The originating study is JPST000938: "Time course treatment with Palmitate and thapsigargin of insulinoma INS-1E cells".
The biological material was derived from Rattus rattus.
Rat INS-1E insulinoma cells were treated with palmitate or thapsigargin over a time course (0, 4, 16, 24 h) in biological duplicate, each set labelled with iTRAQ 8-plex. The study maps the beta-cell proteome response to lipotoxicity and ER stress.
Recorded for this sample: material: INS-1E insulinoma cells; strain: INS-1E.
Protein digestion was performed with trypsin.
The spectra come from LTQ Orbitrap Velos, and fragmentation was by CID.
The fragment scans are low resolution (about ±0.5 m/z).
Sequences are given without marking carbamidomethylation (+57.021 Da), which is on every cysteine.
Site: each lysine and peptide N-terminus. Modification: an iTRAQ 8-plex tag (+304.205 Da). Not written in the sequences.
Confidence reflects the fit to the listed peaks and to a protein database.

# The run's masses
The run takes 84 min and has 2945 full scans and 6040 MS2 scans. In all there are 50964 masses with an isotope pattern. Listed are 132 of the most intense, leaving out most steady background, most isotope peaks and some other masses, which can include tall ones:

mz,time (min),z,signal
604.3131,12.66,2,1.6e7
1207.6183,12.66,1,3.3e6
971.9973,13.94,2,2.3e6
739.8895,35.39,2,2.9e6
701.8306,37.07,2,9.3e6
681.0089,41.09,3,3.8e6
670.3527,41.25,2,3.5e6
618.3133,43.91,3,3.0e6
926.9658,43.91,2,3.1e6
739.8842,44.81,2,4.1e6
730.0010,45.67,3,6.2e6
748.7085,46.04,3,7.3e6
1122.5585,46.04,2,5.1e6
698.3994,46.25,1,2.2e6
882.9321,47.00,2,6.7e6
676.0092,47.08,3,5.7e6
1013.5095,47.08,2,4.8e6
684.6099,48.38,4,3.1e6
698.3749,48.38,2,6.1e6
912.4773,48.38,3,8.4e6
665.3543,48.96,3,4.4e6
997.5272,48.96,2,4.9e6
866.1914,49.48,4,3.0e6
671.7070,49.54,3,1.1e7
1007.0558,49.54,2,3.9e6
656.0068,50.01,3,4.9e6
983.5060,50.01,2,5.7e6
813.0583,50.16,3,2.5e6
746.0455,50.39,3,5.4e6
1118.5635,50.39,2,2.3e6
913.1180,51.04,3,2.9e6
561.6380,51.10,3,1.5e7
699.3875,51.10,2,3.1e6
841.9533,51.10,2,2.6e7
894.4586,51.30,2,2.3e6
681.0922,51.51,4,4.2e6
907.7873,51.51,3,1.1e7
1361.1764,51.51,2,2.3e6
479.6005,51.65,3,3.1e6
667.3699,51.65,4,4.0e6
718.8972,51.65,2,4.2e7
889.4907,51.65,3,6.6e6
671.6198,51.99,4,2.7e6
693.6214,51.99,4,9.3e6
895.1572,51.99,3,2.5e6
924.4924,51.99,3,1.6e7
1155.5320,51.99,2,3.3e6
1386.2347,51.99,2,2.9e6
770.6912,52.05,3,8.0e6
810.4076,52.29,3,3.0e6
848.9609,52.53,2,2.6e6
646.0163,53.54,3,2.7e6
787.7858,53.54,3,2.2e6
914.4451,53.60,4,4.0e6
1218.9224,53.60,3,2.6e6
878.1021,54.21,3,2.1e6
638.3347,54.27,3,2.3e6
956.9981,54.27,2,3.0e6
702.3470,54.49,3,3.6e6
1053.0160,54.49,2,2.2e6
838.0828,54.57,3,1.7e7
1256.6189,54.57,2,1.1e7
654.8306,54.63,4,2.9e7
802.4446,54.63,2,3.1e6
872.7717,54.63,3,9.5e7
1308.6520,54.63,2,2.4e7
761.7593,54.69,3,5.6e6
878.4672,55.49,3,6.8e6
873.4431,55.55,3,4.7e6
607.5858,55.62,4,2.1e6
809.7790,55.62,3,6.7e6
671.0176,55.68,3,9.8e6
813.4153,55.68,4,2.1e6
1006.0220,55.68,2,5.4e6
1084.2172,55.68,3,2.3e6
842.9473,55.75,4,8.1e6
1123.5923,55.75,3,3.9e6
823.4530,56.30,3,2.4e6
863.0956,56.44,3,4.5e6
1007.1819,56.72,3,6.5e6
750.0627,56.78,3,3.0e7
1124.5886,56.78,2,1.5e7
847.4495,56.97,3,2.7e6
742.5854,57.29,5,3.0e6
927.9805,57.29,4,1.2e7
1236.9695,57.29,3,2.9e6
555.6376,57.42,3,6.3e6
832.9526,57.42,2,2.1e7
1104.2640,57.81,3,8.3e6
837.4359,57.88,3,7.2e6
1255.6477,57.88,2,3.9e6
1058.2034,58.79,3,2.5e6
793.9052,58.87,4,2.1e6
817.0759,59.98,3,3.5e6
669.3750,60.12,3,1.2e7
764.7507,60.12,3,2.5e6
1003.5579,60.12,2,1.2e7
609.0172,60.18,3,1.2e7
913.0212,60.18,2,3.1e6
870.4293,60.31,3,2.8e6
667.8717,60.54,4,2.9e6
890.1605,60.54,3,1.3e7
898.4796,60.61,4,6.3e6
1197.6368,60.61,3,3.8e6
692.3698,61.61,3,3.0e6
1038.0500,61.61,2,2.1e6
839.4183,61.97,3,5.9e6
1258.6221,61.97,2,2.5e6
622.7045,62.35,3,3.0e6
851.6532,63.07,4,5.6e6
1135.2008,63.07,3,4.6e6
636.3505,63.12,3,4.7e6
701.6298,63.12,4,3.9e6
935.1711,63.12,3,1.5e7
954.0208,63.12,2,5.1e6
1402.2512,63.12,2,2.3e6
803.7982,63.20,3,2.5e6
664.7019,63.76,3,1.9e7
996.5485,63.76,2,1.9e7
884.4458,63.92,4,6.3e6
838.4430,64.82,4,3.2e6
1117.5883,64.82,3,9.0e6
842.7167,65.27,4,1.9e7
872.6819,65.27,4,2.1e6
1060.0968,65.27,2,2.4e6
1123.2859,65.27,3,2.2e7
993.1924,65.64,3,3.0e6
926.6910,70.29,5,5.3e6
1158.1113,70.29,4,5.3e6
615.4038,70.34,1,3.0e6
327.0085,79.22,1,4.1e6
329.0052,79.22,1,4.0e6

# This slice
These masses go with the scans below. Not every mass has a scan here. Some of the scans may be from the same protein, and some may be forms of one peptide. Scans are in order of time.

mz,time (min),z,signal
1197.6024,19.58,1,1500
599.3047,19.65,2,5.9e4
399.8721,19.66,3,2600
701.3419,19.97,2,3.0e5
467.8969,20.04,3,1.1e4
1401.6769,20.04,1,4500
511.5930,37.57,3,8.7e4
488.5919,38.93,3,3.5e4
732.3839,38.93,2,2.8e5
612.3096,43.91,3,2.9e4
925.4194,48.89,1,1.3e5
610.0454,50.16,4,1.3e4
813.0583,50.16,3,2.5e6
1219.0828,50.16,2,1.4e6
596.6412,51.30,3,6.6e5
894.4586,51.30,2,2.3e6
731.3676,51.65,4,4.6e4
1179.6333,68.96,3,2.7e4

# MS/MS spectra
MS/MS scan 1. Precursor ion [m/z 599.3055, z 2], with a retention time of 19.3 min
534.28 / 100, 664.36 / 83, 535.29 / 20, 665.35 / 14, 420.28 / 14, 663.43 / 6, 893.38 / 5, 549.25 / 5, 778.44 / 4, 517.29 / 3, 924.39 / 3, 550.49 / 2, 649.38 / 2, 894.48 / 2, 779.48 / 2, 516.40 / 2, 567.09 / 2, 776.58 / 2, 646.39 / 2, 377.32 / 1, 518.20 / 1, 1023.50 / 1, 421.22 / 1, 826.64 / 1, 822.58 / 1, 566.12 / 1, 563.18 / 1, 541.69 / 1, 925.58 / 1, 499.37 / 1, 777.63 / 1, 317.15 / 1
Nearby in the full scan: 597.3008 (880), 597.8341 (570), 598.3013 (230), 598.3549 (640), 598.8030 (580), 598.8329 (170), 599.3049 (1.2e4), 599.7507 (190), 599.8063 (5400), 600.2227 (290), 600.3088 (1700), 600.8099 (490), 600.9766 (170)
Fragment matches: y4 at 534.28, y5 at 649.38, y6 at 778.44, b1 at 420.28, b2 at 549.25, b3 at 664.36, b5 at 924.39, b6 at 1023.50, y4-NH3 at 517.29, b1 13C at 421.22, y4 13C at 535.29, b3 13C at 665.35, y6 13C at 779.48, b5 13C at 925.58
Candidate sequences:
* DEDPYVR (strong)
Source protein: AP-1 complex subunit beta-1 (Ap1b1, P52303, Rattus norvegicus) (or a close relative)

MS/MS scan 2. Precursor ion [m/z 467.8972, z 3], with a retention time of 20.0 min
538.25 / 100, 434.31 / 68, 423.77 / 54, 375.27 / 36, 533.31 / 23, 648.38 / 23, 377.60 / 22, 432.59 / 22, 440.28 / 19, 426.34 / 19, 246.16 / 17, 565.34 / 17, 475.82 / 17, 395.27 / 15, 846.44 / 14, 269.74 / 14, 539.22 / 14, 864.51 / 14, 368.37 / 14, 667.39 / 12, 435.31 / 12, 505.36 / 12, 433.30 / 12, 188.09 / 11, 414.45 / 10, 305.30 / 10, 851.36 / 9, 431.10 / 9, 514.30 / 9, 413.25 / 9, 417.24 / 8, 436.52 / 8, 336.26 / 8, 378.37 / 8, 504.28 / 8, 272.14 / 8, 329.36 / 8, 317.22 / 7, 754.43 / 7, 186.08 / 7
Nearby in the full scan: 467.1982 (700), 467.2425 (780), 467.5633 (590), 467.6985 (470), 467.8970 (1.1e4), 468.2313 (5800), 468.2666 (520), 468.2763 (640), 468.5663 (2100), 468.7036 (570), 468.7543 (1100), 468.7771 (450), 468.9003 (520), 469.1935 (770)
Fragment matches: y2 at 246.16, y3 at 375.27, y4 at 538.25, y4(2+) at 269.74, y5 at 667.39, y6 at 754.43, y6(2+) at 377.60, b1 at 434.31, b2 at 533.31, b3 at 648.38, b4(2+) at 368.37, b5 at 864.51, b6(2+) at 514.30, y7-H2O at 851.36, y7-H2O(2+) at 426.34, y8-H2O(2+) at 475.82, b5-H2O at 846.44, b5-H2O(2+) at 423.77, a2 or b6-H2O(2+) at 505.36, y4 13C at 539.22
Candidate sequences:
* EVDSEYEAR (very strong)
Source protein: ADP-ribosylation factor GTPase-activating protein 2 (Arfgap2, Q3MID3, Rattus norvegicus)

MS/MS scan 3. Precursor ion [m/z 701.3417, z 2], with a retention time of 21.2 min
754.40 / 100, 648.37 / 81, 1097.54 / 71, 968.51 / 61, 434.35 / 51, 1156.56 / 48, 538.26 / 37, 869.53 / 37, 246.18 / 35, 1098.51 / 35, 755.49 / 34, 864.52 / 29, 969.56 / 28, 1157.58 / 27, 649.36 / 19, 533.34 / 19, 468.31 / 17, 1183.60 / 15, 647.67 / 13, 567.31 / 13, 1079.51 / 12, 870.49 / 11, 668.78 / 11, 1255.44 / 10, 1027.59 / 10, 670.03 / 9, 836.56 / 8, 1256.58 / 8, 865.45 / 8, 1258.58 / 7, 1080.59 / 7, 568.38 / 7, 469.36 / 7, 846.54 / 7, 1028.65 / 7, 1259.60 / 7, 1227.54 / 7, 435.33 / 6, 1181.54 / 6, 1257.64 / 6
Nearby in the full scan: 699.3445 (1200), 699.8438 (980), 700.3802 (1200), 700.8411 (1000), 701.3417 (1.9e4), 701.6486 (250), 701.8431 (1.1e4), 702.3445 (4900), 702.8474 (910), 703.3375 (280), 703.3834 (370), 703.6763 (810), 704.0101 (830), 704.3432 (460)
The same neutral mass as scan 2, in a different charge state. Recurring here: scan 2's b1, b2, b3, b5, y2, y4 and y6.
Fragment matches: y2 at 246.18, y4 at 538.26, y6 at 754.40, y7 at 869.53, y8 at 968.51, b1 at 434.35, b2 at 533.34, b3 at 648.37, b5 at 864.52, b6 at 1027.59, b7 at 1156.56, b8 at 1227.54, b5-H2O at 846.54, a5 at 836.56, y6 13C at 755.49, b5 13C at 865.45, y7 13C at 870.49, y8 13C at 969.56, b6 13C at 1028.65, b7 13C at 1157.58
Candidate sequences:
* EVDSEYEAR (very strong)
Source protein: ADP-ribosylation factor GTPase-activating protein 2 (Arfgap2, Q3MID3, Rattus norvegicus)

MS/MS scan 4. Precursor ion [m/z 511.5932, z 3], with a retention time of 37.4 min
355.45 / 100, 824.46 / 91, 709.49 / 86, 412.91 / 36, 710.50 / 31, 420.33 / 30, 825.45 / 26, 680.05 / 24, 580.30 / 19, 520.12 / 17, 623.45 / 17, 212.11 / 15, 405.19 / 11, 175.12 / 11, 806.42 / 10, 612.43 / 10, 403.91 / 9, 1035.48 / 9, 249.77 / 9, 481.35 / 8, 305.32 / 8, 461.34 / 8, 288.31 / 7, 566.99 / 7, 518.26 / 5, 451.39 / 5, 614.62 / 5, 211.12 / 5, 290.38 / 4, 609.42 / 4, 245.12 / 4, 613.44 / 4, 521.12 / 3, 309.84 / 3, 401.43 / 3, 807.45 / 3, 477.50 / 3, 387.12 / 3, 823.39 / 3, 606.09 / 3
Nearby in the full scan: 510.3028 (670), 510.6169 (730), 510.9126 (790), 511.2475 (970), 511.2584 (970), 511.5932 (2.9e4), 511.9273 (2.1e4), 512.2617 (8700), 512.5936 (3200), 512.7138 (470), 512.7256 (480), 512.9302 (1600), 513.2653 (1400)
Fragment matches: y1 at 175.12, y2 at 288.31, y3 at 401.43, y4(2+) at 249.77, y5 at 612.43, y6 at 709.49, y6(2+) at 355.45, y7 at 824.46, y7(2+) at 412.91, y8(2+) at 477.50, b1 at 420.33, b2 at 580.30, b5(2+) at 461.34, b6 at 1035.48, b6(2+) at 518.26, b7(2+) at 566.99, b8(2+) at 623.45, b9(2+) at 680.05, y4-NH3 at 481.35, b4-H2O at 806.42, y5 13C at 613.44, y6 13C at 710.50, y7 13C at 825.45
Candidate sequences:
* DCEDPNPLIR (very strong)
Source protein: AP-1 complex subunit beta-1 (Ap1b1, P52303, Rattus norvegicus) (or a close relative)

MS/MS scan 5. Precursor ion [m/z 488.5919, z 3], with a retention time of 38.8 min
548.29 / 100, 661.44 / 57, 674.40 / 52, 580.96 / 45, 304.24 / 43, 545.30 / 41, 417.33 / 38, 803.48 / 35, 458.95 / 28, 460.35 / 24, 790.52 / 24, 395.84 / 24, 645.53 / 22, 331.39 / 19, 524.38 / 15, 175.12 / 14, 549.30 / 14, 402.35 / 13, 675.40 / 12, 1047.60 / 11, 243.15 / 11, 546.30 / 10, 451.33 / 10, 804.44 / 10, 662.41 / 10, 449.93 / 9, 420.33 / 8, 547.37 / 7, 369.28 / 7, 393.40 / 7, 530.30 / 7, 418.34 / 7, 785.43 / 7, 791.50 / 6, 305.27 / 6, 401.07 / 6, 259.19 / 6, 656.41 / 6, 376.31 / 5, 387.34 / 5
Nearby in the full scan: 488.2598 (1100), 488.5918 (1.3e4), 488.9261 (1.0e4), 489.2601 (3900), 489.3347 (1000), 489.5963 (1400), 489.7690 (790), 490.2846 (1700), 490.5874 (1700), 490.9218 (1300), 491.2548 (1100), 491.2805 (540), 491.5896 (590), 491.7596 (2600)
Fragment matches: y1 at 175.12, y2 at 304.24, y3 at 417.33, y4 at 545.30, y5 at 674.40, y6 at 803.48, y6(2+) at 402.35, y7(2+) at 458.95, b1 at 420.33, b3 at 548.29, b4 at 661.44, b4(2+) at 331.39, b5 at 790.52, b5(2+) at 395.84, b6(2+) at 460.35, b7 at 1047.60, b7(2+) at 524.38, b8(2+) at 580.96, b9(2+) at 645.53, y5-H2O at 656.41, y6-H2O at 785.43, y6-H2O(2+) at 393.40, y7-H2O(2+) at 449.93, b3-H2O at 530.30, b6-H2O(2+) at 451.33, y3 13C at 418.34, y4 13C at 546.30, b3 13C at 549.30, b4 13C at 662.41, y5 13C at 675.40, b5 13C at 791.50, y6 13C at 804.44
Candidate sequences:
* DGALEEQIER (very strong)
Source protein: Nuclear cap-binding protein subunit 1 (Ncbp1, Q56A27, Rattus norvegicus)

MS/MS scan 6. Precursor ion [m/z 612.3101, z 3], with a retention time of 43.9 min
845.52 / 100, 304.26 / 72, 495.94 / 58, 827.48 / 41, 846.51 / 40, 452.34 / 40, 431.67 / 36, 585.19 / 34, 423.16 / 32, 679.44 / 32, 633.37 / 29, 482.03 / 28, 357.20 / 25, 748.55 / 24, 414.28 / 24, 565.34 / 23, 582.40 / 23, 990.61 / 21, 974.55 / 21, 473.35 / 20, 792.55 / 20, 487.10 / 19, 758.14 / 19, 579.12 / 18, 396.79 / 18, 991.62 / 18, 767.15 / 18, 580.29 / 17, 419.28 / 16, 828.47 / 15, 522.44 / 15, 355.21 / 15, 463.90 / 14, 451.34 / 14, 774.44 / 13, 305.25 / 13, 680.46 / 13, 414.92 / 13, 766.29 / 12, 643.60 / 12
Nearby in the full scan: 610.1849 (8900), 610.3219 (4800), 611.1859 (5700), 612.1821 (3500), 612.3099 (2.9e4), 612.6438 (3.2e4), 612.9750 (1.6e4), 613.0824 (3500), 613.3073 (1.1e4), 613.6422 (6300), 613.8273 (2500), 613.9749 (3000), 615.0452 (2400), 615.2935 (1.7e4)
Fragment matches: y2 at 304.26, y3 at 419.28, y5 at 633.37, y6 at 748.55, y7 at 845.52, y7(2+) at 423.16, y8 at 974.55, y9(2+) at 522.44, y10(2+) at 579.12, b1 at 452.34, b2 at 565.34, b3 at 679.44, b4 at 792.55, b6 at 990.61, b6(2+) at 495.94, y7-H2O(2+) at 414.28, b4-H2O at 774.44, b9-H2O(2+) at 643.60, b3 13C at 680.46, y7 13C at 846.51
Candidate sequences:
* M(+15.99)INLS(-18.01)EPDTIDER (moderate)
* M(+15.99)INLSE(-18.01)PDTIDER (very weak)
Source protein: Plastin 1 (Pls1, A0A0G2QC04, Rattus norvegicus)

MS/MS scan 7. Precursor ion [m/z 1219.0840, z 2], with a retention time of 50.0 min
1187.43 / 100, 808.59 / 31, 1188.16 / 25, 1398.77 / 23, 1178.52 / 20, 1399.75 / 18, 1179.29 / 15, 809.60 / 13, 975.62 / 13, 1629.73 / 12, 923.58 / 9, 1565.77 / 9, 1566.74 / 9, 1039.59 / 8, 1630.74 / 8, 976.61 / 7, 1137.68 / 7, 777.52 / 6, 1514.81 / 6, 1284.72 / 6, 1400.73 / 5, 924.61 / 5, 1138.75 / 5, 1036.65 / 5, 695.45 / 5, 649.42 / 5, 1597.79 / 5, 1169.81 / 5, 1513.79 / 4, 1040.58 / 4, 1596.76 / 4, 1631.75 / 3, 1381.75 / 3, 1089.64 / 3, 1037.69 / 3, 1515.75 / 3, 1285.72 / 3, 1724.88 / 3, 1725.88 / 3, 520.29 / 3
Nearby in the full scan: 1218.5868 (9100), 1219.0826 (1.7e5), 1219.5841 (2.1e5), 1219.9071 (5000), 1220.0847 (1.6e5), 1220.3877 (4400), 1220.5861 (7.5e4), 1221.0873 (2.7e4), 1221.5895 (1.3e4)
Fragment matches: y6 at 695.45, y7 at 808.59, y8 at 923.58, y9 at 1036.65, y10 at 1137.68, y11 at 1284.72, y12 at 1398.77, y13 at 1513.79, b2 at 520.29, b3 at 649.42, b4 at 777.52, b6 at 1039.59, b10 at 1514.81, b11 at 1629.73, y12-NH3 at 1381.75, b12-H2O at 1724.88, y7 13C at 809.60, y9 13C at 1037.69, b6 13C at 1040.58, y10 13C at 1138.75, y11 13C at 1285.72, y12 13C at 1399.75, b10 13C at 1515.75, b11 13C at 1630.74
Candidate sequences:
* SQEQM(+15.99)DNFTLDINTAYAR (very strong)
Source protein: MICOS complex subunit Mic60 (Immt, Q3KR86, Rattus norvegicus)

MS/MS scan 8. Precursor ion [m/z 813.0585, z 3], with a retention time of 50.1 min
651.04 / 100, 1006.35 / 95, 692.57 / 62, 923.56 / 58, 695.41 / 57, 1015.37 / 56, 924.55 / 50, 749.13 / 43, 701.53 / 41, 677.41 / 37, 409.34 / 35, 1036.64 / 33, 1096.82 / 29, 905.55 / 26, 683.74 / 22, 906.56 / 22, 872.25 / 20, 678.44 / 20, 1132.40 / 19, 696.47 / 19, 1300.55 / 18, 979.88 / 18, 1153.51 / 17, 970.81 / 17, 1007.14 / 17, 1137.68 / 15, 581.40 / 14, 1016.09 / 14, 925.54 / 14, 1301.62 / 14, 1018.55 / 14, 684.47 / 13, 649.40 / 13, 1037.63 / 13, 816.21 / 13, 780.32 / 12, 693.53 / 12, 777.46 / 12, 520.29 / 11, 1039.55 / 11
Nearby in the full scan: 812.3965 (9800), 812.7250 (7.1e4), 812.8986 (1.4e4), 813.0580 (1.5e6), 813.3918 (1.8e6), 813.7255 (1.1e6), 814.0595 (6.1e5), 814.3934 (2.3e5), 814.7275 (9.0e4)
Same neutral mass as scan 7, in a different charge state and at about the same time. Shared peaks include that scan's b2, b3, b4, b6, y6, y8, y9 and y10.
Fragment matches: y3 at 409.34, y5 at 581.40, y6 at 695.41, y8 at 923.56, y9 at 1036.64, y10 at 1137.68, b2 at 520.29, b3 at 649.40, b4 at 777.46, b6 at 1039.55, b7 at 1153.51, b8 at 1300.55, b8(2+) at 651.04, b9(2+) at 701.53, b12(2+) at 872.25, b14(2+) at 979.88, b15(2+) at 1015.37, b16(2+) at 1096.82, b17(2+) at 1132.40, y8-H2O at 905.55, b9-H2O(2+) at 692.57, b10-H2O(2+) at 749.13, b14-H2O(2+) at 970.81, b15-H2O(2+) at 1006.35, y6 13C at 696.47, y9 13C at 1037.63, b8 13C at 1301.62
Candidate sequences:
* SQEQM(+15.99)DNFTLDINTAYAR (very strong)
Source protein: MICOS complex subunit Mic60 (Immt, Q3KR86, Rattus norvegicus)

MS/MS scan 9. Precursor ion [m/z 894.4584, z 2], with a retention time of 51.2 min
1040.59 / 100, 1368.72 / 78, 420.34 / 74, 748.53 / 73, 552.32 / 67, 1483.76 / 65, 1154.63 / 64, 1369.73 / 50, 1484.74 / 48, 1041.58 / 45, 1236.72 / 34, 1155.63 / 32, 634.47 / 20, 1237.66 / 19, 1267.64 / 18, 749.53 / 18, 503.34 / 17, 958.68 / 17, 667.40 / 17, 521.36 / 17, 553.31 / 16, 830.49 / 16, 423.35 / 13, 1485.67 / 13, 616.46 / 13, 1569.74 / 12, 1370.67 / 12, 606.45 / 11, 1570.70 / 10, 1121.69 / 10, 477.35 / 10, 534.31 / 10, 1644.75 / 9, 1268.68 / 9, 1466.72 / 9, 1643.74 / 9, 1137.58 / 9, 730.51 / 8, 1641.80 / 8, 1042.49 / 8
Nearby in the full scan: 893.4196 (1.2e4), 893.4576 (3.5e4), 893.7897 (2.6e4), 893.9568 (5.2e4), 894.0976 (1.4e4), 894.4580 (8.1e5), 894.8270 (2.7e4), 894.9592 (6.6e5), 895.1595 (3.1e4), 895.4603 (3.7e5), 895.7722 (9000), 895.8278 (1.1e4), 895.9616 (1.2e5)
Fragment matches: y3 at 423.35, y4 at 552.32, y5 at 667.40, y6 at 830.49, y8 at 1040.59, y9 at 1154.63, y10 at 1267.64, y11 at 1368.72, b1 at 420.34, b2 at 521.36, b3 at 634.47, b4 at 748.53, b6 at 958.68, b7 at 1121.69, b8 at 1236.72, b10 at 1466.72, y4-H2O at 534.31, y9-NH3 at 1137.58, b2-H2O at 503.34, b3-H2O at 616.46, b4-H2O at 730.51, a3 at 606.45, y4 13C at 553.31, b4 13C at 749.53, y8 13C at 1041.58, y9 13C at 1155.63, b8 13C at 1237.66, y10 13C at 1268.68, y11 13C at 1369.73
Candidate sequences:
* DTINPLYDETFR (very strong)
Source protein: Synaptotagmin-like protein 4 (Sytl4, Q8VHQ7, Rattus norvegicus)

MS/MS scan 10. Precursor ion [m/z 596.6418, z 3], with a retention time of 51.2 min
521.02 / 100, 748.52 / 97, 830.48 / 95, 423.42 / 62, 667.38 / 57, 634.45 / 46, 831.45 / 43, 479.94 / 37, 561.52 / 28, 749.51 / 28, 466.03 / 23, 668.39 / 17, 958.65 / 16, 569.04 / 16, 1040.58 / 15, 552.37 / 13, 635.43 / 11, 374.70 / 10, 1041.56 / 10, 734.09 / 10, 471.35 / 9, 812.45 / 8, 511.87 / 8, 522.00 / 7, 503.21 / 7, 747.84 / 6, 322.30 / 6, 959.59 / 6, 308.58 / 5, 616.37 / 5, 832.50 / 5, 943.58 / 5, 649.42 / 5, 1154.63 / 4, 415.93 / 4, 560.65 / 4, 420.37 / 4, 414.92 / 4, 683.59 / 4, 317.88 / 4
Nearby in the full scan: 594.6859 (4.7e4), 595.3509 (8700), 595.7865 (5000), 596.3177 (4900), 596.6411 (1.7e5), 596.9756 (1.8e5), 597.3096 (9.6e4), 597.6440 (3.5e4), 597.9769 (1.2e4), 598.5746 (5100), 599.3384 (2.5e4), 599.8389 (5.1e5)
The same neutral mass as scan 9, in a different charge state and at about the same time. Shared peaks include scan 9's b4, b6, y3, y4, y5, y6, y8 and y9.
Fragment matches: y2 at 322.30, y3 at 423.42, y4 at 552.37, y5 at 667.38, y6 at 830.48, y6(2+) at 415.93, y7 at 943.58, y8 at 1040.58, y8(2+) at 521.02, y9 at 1154.63, b1 at 420.37, b4 at 748.52, b6 at 958.65, b6(2+) at 479.94, b7(2+) at 561.52, b9(2+) at 683.59, b10(2+) at 734.09, y5-H2O at 649.42, y6-H2O at 812.45, y8-H2O(2+) at 511.87, y9-H2O(2+) at 569.04, b3-H2O at 616.37, b3 or y10(2+) at 634.45, y5 13C at 668.39, b4 13C at 749.51, y6 13C at 831.45, b6 13C at 959.59, y8 13C at 1041.56
Candidate sequences:
* DTINPLYDETFR (very strong)
Source protein: Synaptotagmin-like protein 4 (Sytl4, Q8VHQ7, Rattus norvegicus)

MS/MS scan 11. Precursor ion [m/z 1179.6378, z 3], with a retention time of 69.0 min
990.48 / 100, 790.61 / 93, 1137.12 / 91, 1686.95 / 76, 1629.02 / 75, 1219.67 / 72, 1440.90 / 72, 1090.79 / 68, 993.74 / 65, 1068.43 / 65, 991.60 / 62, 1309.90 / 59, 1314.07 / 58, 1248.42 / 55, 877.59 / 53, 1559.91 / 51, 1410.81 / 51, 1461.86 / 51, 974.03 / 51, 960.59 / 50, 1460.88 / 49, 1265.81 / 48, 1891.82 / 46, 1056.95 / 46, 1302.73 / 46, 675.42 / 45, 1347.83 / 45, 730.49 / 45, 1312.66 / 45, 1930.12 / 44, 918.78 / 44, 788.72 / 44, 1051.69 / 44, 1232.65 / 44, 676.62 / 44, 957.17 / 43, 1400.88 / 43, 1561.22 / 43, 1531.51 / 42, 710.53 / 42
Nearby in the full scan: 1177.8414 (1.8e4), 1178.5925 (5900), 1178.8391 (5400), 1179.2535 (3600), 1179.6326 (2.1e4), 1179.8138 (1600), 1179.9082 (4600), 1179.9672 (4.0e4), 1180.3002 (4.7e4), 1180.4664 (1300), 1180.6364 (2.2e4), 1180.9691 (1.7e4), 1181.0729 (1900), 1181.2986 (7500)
Fragment matches: y6 at 730.49, b3 at 710.53, b5 at 1302.73, b17(2+) at 1460.88
Candidate sequences:
* LYECKIYKESFTASSSLTGHFR (very weak)

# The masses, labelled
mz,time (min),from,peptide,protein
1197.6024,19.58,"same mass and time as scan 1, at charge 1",DEDPYVR,Ap1b1 (or a close relative)
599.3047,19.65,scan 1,DEDPYVR,Ap1b1 (or a close relative)
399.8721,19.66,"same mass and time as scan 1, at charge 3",DEDPYVR,Ap1b1 (or a close relative)
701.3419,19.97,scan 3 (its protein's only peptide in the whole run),EVDSEYEAR,Arfgap2 (rests on one peptide)
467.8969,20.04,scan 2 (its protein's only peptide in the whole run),EVDSEYEAR,Arfgap2 (rests on one peptide)
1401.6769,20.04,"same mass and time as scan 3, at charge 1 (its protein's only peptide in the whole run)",EVDSEYEAR,Arfgap2 (rests on one peptide)
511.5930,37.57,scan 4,DCEDPNPLIR,Ap1b1 (or a close relative)
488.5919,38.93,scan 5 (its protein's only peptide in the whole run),DGALEEQIER,Ncbp1 (rests on one peptide)
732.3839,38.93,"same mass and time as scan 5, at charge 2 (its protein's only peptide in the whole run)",DGALEEQIER,Ncbp1 (rests on one peptide)
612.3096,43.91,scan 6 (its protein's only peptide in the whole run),M(+15.99)INLS(-18.01)EPDTIDER (site uncertain),Pls1 (rests on one peptide)
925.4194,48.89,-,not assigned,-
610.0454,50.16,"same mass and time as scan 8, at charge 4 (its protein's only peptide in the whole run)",SQEQM(+15.99)DNFTLDINTAYAR,Immt (rests on one peptide)
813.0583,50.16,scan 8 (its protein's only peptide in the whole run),SQEQM(+15.99)DNFTLDINTAYAR,Immt (rests on one peptide)
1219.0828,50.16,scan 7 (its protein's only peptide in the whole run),SQEQM(+15.99)DNFTLDINTAYAR,Immt (rests on one peptide)
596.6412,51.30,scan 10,DTINPLYDETFR,Sytl4
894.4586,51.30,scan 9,DTINPLYDETFR,Sytl4
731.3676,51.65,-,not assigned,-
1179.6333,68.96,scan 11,LYECKIYKESFTASSSLTGHFR (only a guess),-

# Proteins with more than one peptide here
- Scans 1 and 4: 2 peptides of AP-1 complex subunit beta-1 (Ap1b1, P52303, Rattus norvegicus). These scans cover residues 94-103 and 132-138 of its 949 residues. Each could also come from a close relative.